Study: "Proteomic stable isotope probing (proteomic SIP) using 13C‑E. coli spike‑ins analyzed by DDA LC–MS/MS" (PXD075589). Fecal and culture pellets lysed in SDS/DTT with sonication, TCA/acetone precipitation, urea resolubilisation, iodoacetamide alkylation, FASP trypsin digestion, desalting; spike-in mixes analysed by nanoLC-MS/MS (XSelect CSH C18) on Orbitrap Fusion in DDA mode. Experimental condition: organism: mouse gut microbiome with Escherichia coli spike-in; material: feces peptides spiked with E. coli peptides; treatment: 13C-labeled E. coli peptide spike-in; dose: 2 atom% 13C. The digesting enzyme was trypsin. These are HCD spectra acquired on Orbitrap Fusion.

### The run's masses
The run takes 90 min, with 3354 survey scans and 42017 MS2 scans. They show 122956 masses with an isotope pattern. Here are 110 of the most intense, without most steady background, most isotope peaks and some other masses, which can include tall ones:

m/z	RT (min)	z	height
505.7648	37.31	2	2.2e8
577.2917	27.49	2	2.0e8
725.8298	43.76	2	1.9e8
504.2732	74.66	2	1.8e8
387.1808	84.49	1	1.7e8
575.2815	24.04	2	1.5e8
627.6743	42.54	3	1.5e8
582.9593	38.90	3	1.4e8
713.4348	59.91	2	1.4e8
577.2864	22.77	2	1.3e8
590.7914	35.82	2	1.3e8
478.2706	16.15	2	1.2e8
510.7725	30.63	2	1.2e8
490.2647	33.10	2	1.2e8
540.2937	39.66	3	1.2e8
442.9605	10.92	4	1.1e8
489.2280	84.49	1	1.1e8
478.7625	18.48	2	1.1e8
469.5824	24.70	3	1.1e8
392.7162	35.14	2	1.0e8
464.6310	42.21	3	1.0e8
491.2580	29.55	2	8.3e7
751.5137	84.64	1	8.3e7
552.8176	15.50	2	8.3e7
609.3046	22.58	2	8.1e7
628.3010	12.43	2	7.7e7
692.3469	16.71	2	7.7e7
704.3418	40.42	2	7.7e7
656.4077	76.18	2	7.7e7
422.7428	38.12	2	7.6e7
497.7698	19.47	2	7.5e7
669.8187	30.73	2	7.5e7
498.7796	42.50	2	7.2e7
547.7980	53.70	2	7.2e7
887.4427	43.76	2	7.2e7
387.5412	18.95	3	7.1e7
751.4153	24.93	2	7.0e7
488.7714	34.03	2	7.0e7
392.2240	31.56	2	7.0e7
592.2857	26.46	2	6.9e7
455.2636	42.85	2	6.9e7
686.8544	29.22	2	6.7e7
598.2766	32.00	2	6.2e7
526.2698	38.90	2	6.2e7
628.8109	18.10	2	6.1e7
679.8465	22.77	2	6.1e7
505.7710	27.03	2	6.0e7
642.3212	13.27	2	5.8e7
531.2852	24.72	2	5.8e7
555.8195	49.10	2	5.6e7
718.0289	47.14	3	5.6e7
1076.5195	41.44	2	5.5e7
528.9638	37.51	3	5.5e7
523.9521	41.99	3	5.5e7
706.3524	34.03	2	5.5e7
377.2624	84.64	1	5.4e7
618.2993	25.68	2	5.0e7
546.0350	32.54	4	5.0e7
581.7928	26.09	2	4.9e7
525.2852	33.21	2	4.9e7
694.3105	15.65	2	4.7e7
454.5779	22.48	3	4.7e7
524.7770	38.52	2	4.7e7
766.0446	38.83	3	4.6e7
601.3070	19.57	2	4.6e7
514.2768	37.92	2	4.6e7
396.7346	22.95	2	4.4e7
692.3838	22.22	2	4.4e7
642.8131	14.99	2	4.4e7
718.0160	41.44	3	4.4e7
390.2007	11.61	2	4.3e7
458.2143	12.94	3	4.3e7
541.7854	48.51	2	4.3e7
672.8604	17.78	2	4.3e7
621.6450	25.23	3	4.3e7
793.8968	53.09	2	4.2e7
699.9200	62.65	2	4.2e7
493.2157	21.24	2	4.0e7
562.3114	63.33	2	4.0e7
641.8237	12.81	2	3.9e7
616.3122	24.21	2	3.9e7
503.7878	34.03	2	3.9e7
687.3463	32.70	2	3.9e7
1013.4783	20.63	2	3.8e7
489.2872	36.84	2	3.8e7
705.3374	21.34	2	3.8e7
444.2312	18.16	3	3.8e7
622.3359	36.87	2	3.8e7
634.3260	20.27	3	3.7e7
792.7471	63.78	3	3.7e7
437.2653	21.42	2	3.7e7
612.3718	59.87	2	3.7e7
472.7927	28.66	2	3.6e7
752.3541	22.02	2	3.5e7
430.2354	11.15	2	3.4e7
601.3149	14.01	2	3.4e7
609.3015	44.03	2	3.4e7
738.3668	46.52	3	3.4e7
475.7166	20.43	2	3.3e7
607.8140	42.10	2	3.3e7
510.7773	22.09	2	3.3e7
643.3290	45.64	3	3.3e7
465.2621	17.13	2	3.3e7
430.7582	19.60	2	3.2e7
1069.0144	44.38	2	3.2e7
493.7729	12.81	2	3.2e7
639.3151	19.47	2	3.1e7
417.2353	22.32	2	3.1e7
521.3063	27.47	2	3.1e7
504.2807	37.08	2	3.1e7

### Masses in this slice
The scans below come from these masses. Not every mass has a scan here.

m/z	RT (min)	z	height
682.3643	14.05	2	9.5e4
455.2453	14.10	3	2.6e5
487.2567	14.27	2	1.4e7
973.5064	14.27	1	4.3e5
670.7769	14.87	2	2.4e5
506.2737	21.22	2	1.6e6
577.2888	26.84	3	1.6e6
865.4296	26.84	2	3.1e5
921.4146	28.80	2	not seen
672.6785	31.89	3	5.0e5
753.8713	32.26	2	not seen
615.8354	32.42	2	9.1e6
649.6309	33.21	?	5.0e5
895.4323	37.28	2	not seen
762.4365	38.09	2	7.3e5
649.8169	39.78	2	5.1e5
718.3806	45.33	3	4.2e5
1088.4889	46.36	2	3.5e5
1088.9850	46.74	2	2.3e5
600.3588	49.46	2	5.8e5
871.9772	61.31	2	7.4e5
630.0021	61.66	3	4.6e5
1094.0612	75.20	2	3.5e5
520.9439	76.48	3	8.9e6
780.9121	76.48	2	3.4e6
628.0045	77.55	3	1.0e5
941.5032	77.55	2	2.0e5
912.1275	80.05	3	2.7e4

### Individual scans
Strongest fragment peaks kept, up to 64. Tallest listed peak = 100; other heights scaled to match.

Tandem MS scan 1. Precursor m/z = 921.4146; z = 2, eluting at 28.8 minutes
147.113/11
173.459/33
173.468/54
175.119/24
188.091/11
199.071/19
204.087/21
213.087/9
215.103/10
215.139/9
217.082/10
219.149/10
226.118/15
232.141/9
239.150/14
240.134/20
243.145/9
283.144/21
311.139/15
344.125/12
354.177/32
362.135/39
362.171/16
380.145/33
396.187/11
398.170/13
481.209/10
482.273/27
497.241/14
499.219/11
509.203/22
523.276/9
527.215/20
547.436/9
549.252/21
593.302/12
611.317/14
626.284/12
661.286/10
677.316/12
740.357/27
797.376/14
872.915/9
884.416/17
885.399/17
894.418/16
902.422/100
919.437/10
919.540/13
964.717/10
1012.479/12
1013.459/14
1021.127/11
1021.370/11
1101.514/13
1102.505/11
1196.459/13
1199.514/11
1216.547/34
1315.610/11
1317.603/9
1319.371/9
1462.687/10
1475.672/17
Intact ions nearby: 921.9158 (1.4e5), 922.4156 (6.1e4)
Annotation:
  549.252 y5
  677.316 y6 +Q
  902.422 y8 +PQ
  1101.514 y10 +AQ
  1216.547 y11 +D
  1315.610 y12 +V
  1462.687 y13 +F
  217.082 b2 +ES
  380.145 b3 +Y
  527.215 b4 +F
  626.284 b5 +V
  884.416 y8-18
  885.399 y8-17
  1012.479 y9-18
  1013.459 y9-17
  1199.514 y11-17
  199.071 b2-18
  362.135 b3-18
  509.203 b4-18
  499.219 a4
  354.177 internal-QPQ
  362.171 internal-FVD
  398.170 internal-SYF
  482.273 internal-PQQK
  497.241 internal-SYFV
  611.317 internal-PQQKE
  740.357 internal-PQQKEE
ID: ESYFVDAQPQQKEEGS (0.99)

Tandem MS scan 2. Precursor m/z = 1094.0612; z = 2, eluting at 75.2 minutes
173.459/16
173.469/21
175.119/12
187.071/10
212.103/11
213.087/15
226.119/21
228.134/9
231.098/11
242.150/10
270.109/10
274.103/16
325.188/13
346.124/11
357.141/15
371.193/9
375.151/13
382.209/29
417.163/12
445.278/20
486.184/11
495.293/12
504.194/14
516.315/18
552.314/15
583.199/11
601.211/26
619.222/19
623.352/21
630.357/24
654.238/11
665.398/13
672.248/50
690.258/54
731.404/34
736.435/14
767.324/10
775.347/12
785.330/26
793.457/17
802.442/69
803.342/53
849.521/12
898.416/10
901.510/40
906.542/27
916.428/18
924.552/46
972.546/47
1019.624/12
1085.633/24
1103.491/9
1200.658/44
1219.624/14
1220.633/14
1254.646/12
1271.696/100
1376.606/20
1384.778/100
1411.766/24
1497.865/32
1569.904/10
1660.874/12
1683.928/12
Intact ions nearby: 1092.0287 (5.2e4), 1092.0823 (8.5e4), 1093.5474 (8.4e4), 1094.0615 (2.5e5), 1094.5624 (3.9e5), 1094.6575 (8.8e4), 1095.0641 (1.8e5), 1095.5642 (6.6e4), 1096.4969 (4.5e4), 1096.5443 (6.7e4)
Annotation:
  445.278 y4
  516.315 y5 +A
  630.357 y6 +N
  731.404 y7 +T
  802.442 y8 +A
  901.510 y9 +V
  972.546 y10 +A
  1085.633 y11 +I
  1200.658 y12 +D
  1271.696 y13 +A
  1384.778 y14 +I
  1497.865 y15 +L
  1683.928 y17 +DA
  274.103 b3 +SGE
  375.151 b4 +T
  504.194 b5 +E
  619.222 b6 +D
  690.258 b7 +A
  803.342 b8 +L
  916.428 b9 +I
  357.141 b4-18
  486.184 b5-18
  601.211 b6-18
  672.248 b7-18
  785.330 b8-18
  898.416 b9-18
  775.347 a8
  187.071 internal-GE
  213.087 internal-ET-18
  231.098 internal-ET
  242.150 internal-QI
  346.124 internal-TED
  371.193 internal-ADIA
  417.163 internal-GETE
ID: SGETEDALIADIAVATNAGQIK (0.75)

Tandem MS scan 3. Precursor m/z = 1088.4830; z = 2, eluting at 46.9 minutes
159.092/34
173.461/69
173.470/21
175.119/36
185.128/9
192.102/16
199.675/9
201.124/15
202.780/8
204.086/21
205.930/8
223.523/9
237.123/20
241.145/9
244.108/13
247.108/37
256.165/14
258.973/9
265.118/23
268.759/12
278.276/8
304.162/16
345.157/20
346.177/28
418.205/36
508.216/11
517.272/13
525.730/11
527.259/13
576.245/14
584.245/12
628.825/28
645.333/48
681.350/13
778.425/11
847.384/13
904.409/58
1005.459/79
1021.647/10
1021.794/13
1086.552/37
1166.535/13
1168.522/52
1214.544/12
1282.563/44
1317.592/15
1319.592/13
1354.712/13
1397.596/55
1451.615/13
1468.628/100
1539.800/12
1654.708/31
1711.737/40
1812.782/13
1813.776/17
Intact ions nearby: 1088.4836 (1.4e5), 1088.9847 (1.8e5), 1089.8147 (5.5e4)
Annotation:
  175.119 y1 +R
  304.162 y2 +E
  418.205 y3 +N
  517.272 y4 +V
  645.333 y5 +Q
  847.384 y7 +SD
  904.409 y8 +G
  1005.459 y9 +T
  1168.522 y10 +Y
  1282.563 y11 +N
  1397.596 y12 +D
  1468.628 y13 +A
  1654.708 y14 +W
  1711.737 y15 +G
  1812.782 y16 +T
  265.118 b2 +YT
  576.245 y10-17^2
  1451.615 y13-17
  247.108 b2-18
  346.177 b3-18
  237.123 a2
  201.124 internal-TV
  244.108 internal-GW
  345.157 internal-TGW
  159.092 imm(W)
  1813.776 y16+i
ID: YTVTGWADNYTGSDQVNER (0.99)

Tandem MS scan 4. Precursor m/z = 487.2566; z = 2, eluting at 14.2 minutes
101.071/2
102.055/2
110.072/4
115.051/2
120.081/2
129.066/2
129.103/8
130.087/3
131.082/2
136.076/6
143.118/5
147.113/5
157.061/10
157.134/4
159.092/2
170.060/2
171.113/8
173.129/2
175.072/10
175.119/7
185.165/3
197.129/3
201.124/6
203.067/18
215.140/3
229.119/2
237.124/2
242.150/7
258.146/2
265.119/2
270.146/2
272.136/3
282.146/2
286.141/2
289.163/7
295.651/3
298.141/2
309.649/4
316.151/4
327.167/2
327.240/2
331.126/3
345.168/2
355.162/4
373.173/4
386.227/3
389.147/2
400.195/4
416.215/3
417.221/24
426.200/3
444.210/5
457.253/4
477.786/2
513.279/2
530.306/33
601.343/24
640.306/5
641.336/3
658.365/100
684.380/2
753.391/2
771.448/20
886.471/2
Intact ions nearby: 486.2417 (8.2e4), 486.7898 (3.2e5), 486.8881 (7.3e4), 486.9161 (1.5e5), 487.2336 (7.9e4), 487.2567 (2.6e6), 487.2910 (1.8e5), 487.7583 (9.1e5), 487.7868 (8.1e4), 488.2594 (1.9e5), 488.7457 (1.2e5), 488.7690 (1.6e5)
Annotation:
  175.119 y1 +R
  289.163 y2 +N
  417.221 y3 +Q
  530.306 y4 +L
  601.343 y5 +A
  658.365 y6 +G
  771.448 y7 +L
  386.227 y7^2
  886.471 y8 +D
  203.067 b2 +SD
  316.151 b3 +L
  373.173 b4 +G
  444.210 b5 +A
  272.136 y2-17
  400.195 y3-17
  513.279 y4-17
  641.336 y6-17
  298.141 b3-18
  355.162 b4-18
  426.200 b5-18
  175.072 a2
  416.215 a5
  129.066 internal-GA
  143.118 internal-LG-28
  171.113 internal-LG
  201.124 internal-DL-28
  229.119 internal-DL
  242.150 internal-LQ
  286.141 internal-DLG
  101.071 imm(Q)
ID: SDLGALQNR (0.98)

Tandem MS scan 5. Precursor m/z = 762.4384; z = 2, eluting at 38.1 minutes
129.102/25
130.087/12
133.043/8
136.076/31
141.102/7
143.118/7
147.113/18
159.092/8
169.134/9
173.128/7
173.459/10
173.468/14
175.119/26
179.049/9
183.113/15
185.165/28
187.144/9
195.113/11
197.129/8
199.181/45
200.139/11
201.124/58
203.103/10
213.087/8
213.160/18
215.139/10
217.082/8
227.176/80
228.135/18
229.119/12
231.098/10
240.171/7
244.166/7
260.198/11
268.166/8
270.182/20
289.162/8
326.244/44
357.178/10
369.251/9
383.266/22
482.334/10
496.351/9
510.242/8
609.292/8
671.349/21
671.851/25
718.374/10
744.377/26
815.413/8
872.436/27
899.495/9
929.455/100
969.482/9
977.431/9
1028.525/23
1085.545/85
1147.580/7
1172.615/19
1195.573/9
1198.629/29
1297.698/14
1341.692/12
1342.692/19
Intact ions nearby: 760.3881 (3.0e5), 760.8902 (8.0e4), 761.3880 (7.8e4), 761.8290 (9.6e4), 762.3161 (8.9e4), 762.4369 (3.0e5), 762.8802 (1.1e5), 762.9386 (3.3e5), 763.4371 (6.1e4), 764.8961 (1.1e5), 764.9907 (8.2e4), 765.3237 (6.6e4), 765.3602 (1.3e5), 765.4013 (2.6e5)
Annotation:
  175.119 y1 +R
  289.162 y2 +N
  744.377 y7
  815.413 y8 +A
  872.436 y9 +G
  929.455 y10 +G
  1028.525 y11 +V
  1085.545 y12 +G
  1198.629 y13 +I
  1297.698 y14 +V
  227.176 b2 +II
  326.244 b3 +V
  496.351 b5 +IG
  199.181 a2
  185.165 internal-IV-28
  213.160 internal-IV
  270.182 internal-VIG
  369.251 internal-VIGV
  383.266 internal-IVIG
ID: IIVIGVGGAGNNAVNR (0.98)

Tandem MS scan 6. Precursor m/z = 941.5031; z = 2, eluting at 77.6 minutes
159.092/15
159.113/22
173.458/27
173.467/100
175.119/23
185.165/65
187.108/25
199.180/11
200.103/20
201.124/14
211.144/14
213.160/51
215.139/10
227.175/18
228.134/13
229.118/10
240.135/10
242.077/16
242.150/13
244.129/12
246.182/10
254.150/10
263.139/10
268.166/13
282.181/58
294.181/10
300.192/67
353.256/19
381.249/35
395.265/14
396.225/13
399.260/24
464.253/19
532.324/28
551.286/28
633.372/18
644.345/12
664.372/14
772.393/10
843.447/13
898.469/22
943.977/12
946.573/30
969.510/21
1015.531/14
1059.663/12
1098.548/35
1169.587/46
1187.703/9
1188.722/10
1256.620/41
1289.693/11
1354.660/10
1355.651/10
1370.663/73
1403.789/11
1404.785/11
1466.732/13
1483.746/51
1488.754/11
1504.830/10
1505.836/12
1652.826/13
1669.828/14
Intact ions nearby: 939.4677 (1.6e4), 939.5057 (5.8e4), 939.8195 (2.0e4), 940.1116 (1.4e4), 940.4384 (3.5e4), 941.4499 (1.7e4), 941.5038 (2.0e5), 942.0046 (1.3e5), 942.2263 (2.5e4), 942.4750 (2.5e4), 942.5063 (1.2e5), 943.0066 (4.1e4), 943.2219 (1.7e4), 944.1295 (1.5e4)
Annotation:
  246.182 y2 +VK
  464.253 y4 +SM
  551.286 y5 +S
  664.372 y6 +L
  898.469 y8 +SF
  969.510 y9 +A
  1098.548 y10 +E
  1169.587 y11 +A
  1256.620 y12 +S
  1370.663 y13 +N
  1483.746 y14 +L
  213.160 b2 +LV
  300.192 b3 +S
  399.260 b4 +V
  1466.732 y14-17
  1652.826 y16-17
  282.181 b3-18
  381.249 b4-18
  1488.754 b15-17
  185.165 a2
  159.113 internal-VS-28
  187.108 internal-VS
  201.124 internal-LS
  228.134 internal-LN
ID: LVSVLNSAEASFLSSMVK (0.99)

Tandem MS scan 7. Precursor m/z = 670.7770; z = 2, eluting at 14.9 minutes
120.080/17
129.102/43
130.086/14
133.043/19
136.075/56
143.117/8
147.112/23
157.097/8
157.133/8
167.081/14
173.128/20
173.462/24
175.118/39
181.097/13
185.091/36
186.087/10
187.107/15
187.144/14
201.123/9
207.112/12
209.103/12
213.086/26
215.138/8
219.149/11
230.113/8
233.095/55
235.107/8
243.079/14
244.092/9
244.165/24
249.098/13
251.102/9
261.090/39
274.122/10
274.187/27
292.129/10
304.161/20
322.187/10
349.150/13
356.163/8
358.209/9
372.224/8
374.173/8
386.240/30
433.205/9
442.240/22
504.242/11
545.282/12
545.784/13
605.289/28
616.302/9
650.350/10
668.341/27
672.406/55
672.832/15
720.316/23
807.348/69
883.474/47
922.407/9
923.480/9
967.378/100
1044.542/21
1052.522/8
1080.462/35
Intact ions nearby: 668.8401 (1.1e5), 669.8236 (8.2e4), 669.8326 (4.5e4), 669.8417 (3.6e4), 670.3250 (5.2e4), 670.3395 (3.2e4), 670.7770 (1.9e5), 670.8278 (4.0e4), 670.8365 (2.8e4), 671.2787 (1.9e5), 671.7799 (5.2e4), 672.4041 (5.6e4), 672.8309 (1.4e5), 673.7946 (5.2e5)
Annotation:
  175.118 y1 +R
  304.161 y2 +E
  433.205 y3 +E
  504.242 y4 +A
  605.289 y5 +T
  720.316 y6 +D
  807.348 y7 +S
  967.378 y8 +C[+57.0215]
  1080.462 y9 +I
  261.090 b2 +EM
  374.173 b3 +I
  243.079 b2-18
  356.163 b3-18
  233.095 a2
  133.043 imm(C(cam))
ID: EMIC[+57.0215]SDTAEER (0.75)

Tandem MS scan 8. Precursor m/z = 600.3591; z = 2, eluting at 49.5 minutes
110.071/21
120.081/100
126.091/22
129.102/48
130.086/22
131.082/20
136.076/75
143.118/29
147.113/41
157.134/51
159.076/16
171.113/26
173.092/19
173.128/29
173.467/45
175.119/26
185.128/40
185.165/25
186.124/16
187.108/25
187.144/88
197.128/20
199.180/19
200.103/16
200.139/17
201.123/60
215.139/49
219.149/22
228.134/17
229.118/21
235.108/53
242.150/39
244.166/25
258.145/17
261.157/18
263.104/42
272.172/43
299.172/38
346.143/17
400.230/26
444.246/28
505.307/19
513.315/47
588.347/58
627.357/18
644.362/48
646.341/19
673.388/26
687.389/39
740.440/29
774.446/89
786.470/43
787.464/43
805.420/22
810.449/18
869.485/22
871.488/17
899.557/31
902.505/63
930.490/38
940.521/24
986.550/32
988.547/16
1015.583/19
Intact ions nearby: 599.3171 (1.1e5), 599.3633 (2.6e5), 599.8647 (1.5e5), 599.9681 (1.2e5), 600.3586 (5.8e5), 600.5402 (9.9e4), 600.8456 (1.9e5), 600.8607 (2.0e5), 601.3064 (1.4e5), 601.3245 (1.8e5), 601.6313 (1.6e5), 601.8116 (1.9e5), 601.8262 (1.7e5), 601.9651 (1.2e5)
Annotation:
  175.119 y1 +R
  588.347 y6
  774.446 y8 +SV
  902.505 y9 +Q
  1015.583 y10 +I
  185.128 b2 +AL
  513.315 y5-18
  157.134 a2
ID: ALIQSVGSIVGR (0.90)

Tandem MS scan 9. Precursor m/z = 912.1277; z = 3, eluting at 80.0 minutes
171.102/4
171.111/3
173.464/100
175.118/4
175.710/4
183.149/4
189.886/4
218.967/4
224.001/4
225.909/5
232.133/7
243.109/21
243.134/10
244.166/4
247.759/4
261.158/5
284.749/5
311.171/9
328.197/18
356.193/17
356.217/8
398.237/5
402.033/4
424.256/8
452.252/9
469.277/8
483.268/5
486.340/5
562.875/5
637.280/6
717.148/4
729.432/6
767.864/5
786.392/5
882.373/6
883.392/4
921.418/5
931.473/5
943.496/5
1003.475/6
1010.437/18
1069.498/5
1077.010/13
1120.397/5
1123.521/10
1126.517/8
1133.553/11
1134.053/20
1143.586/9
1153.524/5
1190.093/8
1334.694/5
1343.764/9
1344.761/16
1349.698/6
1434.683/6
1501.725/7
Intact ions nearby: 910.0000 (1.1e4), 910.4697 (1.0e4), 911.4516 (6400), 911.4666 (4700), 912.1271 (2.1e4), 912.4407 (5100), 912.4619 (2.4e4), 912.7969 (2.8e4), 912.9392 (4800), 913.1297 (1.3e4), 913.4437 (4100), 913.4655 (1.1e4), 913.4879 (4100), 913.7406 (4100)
Annotation:
  637.280 y7
  882.373 y10 +GST
  1010.437 y12 +GA
  1123.521 y13 +I
  1501.725 y16 +HQI
  1003.475 y20^2
  1077.010 y21^2 +F
  1133.553 y22^2 +L
  1190.093 y23^2 +I
  243.109 b3 +AGN
  356.193 b4 +I
  469.277 b5 +I
  729.432 b7 +LF
  452.252 b5-17
  328.197 a4
  398.237 internal-GNII
  1134.053 y22^2+i
ID: AGNIILFFDEIHQIIGAGSTGDSSGSK (0.90)

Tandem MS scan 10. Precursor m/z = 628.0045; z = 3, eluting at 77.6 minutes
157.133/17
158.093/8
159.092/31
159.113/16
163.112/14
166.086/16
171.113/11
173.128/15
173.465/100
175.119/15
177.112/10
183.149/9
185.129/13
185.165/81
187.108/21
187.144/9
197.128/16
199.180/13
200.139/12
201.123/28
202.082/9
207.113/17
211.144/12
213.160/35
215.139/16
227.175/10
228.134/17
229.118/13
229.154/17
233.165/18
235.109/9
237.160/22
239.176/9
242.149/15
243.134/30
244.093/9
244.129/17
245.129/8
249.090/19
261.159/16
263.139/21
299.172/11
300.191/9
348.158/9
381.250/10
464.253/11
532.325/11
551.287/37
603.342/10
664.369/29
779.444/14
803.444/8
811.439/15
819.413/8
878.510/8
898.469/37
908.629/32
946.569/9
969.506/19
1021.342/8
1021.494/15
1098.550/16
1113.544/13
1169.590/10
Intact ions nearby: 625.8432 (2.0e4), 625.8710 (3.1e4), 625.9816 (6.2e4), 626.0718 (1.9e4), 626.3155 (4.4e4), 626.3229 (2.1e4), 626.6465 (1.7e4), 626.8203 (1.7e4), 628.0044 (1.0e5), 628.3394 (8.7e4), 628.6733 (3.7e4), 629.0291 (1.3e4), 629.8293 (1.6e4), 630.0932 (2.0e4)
Same neutral mass as scan 6, at another charge and at about the same time. The peaks in common include that scan's b3, y4, y5, y6, y8, y9, y10 and y11.
Annotation:
  464.253 y4
  551.287 y5 +S
  664.369 y6 +L
  811.439 y7 +F
  898.469 y8 +S
  969.506 y9 +A
  1098.550 y10 +E
  1169.590 y11 +A
  213.160 b2 +LV
  300.191 b3 +S
  229.154 y2-17
  381.250 b4-18
  185.165 a2
ID: LVSVLNSAEASFLSSMVK (0.99)

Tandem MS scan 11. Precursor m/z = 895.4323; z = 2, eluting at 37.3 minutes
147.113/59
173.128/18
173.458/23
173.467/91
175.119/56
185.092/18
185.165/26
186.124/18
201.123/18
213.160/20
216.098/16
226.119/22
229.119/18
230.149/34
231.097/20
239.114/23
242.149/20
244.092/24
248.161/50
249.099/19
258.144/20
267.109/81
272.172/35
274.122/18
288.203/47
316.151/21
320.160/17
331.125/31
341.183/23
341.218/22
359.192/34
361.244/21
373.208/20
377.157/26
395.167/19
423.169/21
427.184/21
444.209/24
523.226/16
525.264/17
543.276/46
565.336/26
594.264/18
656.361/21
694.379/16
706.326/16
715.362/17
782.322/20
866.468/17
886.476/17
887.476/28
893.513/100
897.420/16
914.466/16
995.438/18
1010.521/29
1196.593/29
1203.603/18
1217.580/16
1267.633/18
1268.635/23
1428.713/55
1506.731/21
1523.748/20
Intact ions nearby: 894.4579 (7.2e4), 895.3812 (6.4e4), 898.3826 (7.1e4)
Annotation:
  147.113 y1 +K
  248.161 y2 +T
  361.244 y3 +L
  565.336 y5 +GF
  694.379 y6 +E
  866.468 y8 +AT
  1196.593 y12
  1267.633 y13 +A
  1523.748 y15 +QQ
  267.109 b2 +HE
  395.167 b3 +Q
  523.226 b4 +Q
  594.264 b5 +A
  782.322 b7 +GM
  427.184 b8^2 +A
  995.438 b10 +AA
  230.149 y2-18
  1506.731 y15-17
  249.099 b2-18
  377.157 b3-18
  239.114 a2
  274.122 internal-MAA
  1268.635 y13+i
ID: HEQQAGMAAATEGFLTK (0.99)

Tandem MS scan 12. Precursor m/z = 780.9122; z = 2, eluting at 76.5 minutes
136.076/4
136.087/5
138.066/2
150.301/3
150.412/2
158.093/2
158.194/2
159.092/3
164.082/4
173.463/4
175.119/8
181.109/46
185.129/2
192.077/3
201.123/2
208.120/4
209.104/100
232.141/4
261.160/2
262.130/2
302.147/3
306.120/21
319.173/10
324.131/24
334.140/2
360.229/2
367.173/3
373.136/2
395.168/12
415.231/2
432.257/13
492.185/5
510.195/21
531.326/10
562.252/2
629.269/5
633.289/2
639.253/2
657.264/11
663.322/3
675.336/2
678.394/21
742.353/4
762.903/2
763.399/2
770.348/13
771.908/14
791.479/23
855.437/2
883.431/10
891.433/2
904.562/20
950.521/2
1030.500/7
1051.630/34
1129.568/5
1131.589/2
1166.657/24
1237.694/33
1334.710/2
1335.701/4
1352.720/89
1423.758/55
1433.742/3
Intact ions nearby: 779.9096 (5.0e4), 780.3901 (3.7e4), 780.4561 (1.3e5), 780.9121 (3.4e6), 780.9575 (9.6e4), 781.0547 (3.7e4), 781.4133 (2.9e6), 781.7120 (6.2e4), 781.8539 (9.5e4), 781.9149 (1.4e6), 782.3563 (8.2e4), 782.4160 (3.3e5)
Annotation:
  175.119 y1 +R
  232.141 y2 +G
  319.173 y3 +S
  432.257 y4 +L
  531.326 y5 +V
  678.394 y6 +F
  791.479 y7 +L
  904.562 y8 +L
  1051.630 y9 +F
  1166.657 y10 +D
  1237.694 y11 +A
  1352.720 y12 +D
  1423.758 y13 +A
  209.104 b2 +HA
  324.131 b3 +D
  395.168 b4 +A
  510.195 b5 +D
  657.264 b6 +F
  770.348 b7 +L
  883.431 b8 +L
  1030.500 b9 +F
  1129.568 b10 +V
  158.093 y1-17
  302.147 y3-17
  415.231 y4-17
  1334.710 y12-18
  1335.701 y12-17
  306.120 b3-18
  492.185 b5-18
  639.253 b6-18
  181.109 a2
  367.173 a4
  629.269 a6
  742.353 a7
  855.437 a8
  771.908 p-18^2
  201.123 internal-LS
  261.160 internal-FL
  334.140 internal-ADF
  360.229 internal-LFV
  373.136 internal-ADAD
ID: HADADFLLFVLSGR (0.99)

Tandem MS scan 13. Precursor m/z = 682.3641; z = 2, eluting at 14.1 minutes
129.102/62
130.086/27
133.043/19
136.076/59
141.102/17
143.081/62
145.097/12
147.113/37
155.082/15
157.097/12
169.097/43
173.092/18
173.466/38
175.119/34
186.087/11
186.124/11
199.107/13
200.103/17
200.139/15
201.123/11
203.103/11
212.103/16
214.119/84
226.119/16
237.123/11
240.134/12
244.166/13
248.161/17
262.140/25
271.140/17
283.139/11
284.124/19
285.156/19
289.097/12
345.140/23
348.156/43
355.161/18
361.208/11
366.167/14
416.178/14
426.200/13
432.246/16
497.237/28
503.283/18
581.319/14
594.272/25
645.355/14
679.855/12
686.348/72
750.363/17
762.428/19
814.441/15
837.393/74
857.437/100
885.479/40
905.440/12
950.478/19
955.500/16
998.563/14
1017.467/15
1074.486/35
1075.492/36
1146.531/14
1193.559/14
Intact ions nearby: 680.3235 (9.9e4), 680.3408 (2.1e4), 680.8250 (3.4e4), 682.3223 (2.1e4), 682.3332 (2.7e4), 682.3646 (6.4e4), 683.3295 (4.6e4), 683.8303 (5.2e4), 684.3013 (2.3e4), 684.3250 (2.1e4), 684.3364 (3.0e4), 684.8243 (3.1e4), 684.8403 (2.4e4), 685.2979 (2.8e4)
Annotation:
  175.119 y1 +R
  686.348 y6
  814.441 y7 +K
  885.479 y8 +A
  998.563 y9 +I
  581.319 y10^2 +Y
  203.103 b2 +TT
  366.167 b3 +Y
  348.156 b3-18
  136.076 imm(Y)
ID: TTYIAKPGEVER (0.99)

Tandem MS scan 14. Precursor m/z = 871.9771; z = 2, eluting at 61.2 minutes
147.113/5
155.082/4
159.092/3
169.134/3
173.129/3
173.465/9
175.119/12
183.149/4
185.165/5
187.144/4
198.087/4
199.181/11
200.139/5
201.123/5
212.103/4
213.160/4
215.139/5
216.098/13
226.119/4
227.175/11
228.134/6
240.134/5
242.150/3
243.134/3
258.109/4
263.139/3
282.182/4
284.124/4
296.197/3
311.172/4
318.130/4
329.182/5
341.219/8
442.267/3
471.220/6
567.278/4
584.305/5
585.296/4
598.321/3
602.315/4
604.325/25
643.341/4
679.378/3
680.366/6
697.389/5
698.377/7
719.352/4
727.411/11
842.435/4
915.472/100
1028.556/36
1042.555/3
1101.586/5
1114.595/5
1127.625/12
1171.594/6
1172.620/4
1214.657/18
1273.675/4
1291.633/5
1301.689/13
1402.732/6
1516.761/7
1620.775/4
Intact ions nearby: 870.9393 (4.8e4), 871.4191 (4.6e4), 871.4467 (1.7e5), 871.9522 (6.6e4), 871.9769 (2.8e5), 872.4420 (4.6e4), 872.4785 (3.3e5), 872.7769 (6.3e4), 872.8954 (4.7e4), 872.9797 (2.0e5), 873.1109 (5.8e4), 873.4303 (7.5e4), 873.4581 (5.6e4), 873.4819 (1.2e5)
Annotation:
  175.119 y1 +R
  604.325 y5
  719.352 y6 +D
  915.472 y8 +PV
  1028.556 y9 +I
  1127.625 y10 +V
  1214.657 y11 +S
  1301.689 y12 +S
  1402.732 y13 +T
  227.175 b2 +IL
  341.219 b3 +N
  442.267 b4 +T
  598.321 b6-18
  697.389 b7-18
  698.377 b7-17
  199.181 a2
  185.165 internal-VI-28
  198.087 internal-NT-18
  200.139 internal-LN-28
  213.160 internal-VI
  216.098 internal-NT
  228.134 internal-LN
  311.172 internal-LNT-18
  329.182 internal-LNT
ID: ILNTSSVIPVDGLC[+57.0215]VR (0.99)

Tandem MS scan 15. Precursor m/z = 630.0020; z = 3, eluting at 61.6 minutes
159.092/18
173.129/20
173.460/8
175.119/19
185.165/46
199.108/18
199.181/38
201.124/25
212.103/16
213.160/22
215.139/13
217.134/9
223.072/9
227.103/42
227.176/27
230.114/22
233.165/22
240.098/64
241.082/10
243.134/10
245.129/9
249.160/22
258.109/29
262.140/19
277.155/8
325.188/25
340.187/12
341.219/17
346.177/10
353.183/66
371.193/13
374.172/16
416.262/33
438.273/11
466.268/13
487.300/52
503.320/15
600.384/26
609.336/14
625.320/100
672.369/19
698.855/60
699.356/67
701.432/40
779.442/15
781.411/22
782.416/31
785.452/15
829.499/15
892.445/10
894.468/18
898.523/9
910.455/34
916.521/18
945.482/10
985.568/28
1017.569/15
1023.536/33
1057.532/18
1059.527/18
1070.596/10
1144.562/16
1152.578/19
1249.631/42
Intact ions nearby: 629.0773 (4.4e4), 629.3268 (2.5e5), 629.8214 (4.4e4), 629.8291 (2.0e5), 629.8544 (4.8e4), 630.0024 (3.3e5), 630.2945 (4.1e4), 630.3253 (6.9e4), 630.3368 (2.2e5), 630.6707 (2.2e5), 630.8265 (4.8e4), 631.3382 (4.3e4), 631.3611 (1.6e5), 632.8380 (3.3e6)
Annotation: no assignments
ID: unassigned

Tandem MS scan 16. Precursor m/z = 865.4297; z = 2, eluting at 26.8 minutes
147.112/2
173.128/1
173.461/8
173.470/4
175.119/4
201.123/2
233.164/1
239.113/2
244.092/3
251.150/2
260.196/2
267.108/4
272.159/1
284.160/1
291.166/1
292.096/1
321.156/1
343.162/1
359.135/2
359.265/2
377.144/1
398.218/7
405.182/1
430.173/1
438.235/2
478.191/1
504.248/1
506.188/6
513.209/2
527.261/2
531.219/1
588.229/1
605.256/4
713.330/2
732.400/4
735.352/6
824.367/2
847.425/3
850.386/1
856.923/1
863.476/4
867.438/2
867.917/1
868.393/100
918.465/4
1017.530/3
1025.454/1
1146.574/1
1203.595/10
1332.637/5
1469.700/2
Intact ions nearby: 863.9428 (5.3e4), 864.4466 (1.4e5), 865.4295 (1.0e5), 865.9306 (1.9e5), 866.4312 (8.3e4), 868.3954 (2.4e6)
Annotation:
  175.119 y1 +R
  732.400 y6
  847.425 y7 +D
  918.465 y8 +A
  1017.530 y9 +V
  1146.574 y10 +E
  1203.595 y11 +G
  1332.637 y12 +E
  1469.700 y13 +H
  735.352 y13^2
  398.218 b3 +FLH
  527.261 b4 +E
  713.330 b6 +GE
  233.164 a2
  856.923 p-17^2
ID: FLHEGEVADTQTNLR (0.99)

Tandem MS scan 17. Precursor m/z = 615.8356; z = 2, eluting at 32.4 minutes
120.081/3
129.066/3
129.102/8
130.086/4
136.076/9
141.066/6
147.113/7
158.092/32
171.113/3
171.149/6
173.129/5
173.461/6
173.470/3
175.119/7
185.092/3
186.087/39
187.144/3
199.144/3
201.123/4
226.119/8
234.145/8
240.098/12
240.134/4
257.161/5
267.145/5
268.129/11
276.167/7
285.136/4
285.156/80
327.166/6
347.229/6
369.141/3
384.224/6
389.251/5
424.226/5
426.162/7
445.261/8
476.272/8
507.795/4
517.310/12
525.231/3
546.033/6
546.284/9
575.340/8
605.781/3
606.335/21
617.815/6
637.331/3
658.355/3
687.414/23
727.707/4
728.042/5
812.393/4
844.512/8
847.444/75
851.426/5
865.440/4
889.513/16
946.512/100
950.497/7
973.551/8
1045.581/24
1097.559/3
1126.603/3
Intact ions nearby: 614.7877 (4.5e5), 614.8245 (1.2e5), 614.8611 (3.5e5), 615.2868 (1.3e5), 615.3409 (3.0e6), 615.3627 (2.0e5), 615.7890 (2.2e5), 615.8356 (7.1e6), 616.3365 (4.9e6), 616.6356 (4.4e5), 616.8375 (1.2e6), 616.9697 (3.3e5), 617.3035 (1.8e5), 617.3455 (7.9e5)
Annotation:
  175.119 y1 +R
  276.167 y2 +T
  389.251 y3 +L
  517.310 y4 +Q
  687.414 y6 +AV
  847.444 y7 +C[+57.0215]
  424.226 y7^2
  946.512 y8 +V
  1045.581 y9 +V
  186.087 b2 +NA
  285.156 b3 +V
  384.224 b4 +V
  267.145 b3-18
  268.129 b3-17
  158.092 a2
  257.161 a3
  171.113 internal-AV
  171.149 internal-VV-28
  199.144 internal-VV
ID: NAVVC[+57.0215]AVQLTR (0.99)
Probably mixed in: QQEGVIVELSK, charge 2, m/z 615.34; its peaks: y1 147.113, y2 234.145, y3 347.229, y4 476.272, y5 575.340, y8 844.512, y9 973.551

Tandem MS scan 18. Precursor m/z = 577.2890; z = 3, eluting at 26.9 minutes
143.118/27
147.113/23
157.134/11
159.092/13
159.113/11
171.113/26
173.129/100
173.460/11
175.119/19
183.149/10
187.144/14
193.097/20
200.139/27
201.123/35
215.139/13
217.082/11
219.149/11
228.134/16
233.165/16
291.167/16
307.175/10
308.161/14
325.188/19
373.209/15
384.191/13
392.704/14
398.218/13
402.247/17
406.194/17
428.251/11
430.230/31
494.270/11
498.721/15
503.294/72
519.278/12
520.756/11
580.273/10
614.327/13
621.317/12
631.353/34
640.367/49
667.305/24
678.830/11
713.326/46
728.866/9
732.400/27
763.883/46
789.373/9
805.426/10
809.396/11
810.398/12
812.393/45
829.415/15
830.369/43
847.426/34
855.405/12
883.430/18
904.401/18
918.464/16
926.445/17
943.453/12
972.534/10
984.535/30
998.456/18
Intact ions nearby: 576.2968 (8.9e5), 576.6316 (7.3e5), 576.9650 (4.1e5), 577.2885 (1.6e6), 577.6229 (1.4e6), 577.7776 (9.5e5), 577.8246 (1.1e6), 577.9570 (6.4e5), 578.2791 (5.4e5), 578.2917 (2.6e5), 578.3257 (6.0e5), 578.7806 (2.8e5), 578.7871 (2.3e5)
Same neutral mass as scan 16, in a different charge state and at about the same time. The peaks in common include that scan's b3, b6, y1, y6, y7 and y8.
Annotation:
  175.119 y1 +R
  402.247 y3 +NL
  503.294 y4 +T
  631.353 y5 +Q
  732.400 y6 +T
  847.426 y7 +D
  918.464 y8 +A
  398.218 b3 +FLH
  713.326 b6 +EGE
  812.393 b7 +V
  883.430 b8 +A
  998.456 b9 +D
  614.327 y5-17
  307.175 y5-18^2
  829.415 y7-18
  233.165 a2
ID: FLHEGEVADTQTNLR (0.99)

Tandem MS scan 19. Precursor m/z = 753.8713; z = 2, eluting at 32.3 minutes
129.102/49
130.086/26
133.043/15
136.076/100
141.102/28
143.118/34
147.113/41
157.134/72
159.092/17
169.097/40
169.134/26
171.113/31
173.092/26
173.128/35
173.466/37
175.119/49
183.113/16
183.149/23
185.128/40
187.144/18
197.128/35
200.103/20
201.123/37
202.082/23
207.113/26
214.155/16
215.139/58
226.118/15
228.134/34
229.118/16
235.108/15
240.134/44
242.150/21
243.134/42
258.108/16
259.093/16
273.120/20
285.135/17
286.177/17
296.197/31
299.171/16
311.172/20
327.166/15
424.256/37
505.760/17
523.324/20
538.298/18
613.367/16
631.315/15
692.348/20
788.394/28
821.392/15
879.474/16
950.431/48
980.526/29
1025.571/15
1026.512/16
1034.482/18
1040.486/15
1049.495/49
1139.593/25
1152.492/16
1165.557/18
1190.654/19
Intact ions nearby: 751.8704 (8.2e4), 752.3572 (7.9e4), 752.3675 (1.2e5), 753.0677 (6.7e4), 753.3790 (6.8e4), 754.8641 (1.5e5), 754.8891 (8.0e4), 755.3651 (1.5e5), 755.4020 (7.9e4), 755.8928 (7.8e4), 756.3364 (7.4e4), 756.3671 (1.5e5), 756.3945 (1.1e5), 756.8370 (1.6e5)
Annotation:
  147.113 y1 +K
  692.348 y6
  821.392 y7 +E
  950.431 y8 +E
  1049.495 y9 +V
  185.128 b2 +AL
  299.171 b3 +N
  129.102 y1-18
  130.086 y1-17
  538.298 b6-18
  157.134 a2
ID: ALNSAVEESEESIK selected as M+1 (0.99)

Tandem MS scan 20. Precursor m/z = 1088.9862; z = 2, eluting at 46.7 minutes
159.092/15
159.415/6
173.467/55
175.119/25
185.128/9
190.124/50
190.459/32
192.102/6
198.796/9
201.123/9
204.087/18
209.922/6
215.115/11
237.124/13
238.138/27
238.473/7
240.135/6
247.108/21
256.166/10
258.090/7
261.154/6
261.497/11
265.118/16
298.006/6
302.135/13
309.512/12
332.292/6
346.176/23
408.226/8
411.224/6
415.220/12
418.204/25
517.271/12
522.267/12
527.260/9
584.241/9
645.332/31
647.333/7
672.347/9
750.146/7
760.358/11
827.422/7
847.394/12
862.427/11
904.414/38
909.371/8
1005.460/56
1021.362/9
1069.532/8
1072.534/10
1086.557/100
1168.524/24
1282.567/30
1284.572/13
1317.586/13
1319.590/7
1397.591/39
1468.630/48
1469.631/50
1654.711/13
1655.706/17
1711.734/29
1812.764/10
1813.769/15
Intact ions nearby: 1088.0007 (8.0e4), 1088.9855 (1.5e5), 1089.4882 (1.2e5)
Annotation:
  175.119 y1 +R
  418.204 y3 +NE
  517.271 y4 +V
  645.332 y5 +Q
  760.358 y6 +D
  847.394 y7 +S
  904.414 y8 +G
  1005.460 y9 +T
  1168.524 y10 +Y
  1282.567 y11 +N
  1397.591 y12 +D
  1468.630 y13 +A
  1654.711 y14 +W
  1711.734 y15 +G
  1812.764 y16 +T
  265.118 b2 +YT
  247.108 b2-18
  346.176 b3-18
  237.124 a2
  201.123 internal-TV
  159.092 imm(W)
  1469.631 y13+i
  1655.706 y14+i
  1813.769 y16+i
ID: YTVTGWADNYTGSDQVNER selected as M+1 (0.99)

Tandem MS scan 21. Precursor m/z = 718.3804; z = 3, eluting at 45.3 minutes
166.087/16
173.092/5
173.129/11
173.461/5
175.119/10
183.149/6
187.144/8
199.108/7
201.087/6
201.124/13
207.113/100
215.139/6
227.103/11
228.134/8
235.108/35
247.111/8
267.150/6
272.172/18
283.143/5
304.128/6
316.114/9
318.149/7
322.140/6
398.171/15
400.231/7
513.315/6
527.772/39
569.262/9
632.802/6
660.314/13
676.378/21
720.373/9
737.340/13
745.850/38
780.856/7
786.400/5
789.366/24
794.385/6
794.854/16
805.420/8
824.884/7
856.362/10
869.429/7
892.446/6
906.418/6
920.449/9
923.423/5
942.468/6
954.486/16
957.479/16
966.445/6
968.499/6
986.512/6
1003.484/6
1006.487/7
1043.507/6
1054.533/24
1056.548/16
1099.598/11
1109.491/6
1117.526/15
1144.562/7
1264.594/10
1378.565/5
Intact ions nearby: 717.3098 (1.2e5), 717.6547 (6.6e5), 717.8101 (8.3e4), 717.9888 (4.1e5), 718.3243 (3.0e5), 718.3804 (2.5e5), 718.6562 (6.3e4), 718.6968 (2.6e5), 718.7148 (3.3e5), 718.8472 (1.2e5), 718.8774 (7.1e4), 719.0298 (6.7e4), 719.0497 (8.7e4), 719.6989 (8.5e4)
Annotation:
  175.119 y1 +R
  660.314 y5
  957.479 y8 +PTV
  1054.533 y9 +P
  527.772 y9^2
  201.124 b2 +TV
  986.512 b10
  1099.598 b11 +L
  968.499 b10-18
  173.129 a2
ID: TVLKPGDTSSLPPTVPDC[+57.0215]LR (0.90)

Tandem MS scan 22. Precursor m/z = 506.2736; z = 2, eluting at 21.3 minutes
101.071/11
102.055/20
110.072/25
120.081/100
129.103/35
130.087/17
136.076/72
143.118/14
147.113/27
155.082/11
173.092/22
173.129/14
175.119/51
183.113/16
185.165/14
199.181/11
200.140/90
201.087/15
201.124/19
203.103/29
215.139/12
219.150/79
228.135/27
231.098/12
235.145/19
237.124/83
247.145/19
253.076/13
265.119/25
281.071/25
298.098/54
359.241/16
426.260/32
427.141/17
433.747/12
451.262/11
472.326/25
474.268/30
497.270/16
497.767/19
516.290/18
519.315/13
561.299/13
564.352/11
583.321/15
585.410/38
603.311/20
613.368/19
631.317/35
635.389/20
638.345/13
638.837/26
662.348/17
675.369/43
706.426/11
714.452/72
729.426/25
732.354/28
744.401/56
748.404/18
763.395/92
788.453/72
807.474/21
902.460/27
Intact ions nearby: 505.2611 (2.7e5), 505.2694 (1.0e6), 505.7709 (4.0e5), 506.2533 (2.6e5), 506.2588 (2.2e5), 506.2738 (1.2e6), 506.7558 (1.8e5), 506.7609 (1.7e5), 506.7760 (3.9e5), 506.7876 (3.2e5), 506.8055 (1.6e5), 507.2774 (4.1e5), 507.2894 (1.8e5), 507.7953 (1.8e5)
Annotation:
  175.119 y1 +R
  472.326 y4 +ALL
  585.410 y5 +L
  714.452 y6 +E
  426.260 y7^2 +H
  298.098 b2 +C[+57.0215]H
  427.141 b3 +E
  497.270 p-18^2
  497.767 p-17^2
  102.055 imm(E)
  110.072 imm(H)
ID: C[+57.0215]HELALLR (0.99)

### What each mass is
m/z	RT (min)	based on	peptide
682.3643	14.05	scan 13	TTYIAKPGEVER
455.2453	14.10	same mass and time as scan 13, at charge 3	TTYIAKPGEVER
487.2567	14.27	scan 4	SDLGALQNR
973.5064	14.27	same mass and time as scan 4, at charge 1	SDLGALQNR
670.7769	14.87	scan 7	EMIC[+57.0215]SDTAEER (uncertain)
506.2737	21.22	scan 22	C[+57.0215]HELALLR
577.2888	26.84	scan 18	FLHEGEVADTQTNLR
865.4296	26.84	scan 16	FLHEGEVADTQTNLR
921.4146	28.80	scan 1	ESYFVDAQPQQKEEGS
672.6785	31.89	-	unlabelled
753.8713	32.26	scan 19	ALNSAVEESEESIK selected as M+1
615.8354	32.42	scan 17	NAVVC[+57.0215]AVQLTR
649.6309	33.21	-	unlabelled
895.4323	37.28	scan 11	HEQQAGMAAATEGFLTK
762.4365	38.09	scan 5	IIVIGVGGAGNNAVNR
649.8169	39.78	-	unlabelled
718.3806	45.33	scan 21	TVLKPGDTSSLPPTVPDC[+57.0215]LR
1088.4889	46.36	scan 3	YTVTGWADNYTGSDQVNER
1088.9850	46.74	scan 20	YTVTGWADNYTGSDQVNER selected as M+1
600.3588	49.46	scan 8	ALIQSVGSIVGR
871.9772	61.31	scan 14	ILNTSSVIPVDGLC[+57.0215]VR
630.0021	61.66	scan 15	unlabelled
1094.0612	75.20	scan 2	SGETEDALIADIAVATNAGQIK (uncertain)
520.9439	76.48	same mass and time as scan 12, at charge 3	HADADFLLFVLSGR
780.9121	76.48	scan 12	HADADFLLFVLSGR
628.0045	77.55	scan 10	LVSVLNSAEASFLSSMVK
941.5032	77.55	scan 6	LVSVLNSAEASFLSSMVK
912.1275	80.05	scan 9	AGNIILFFDEIHQIIGAGSTGDSSGSK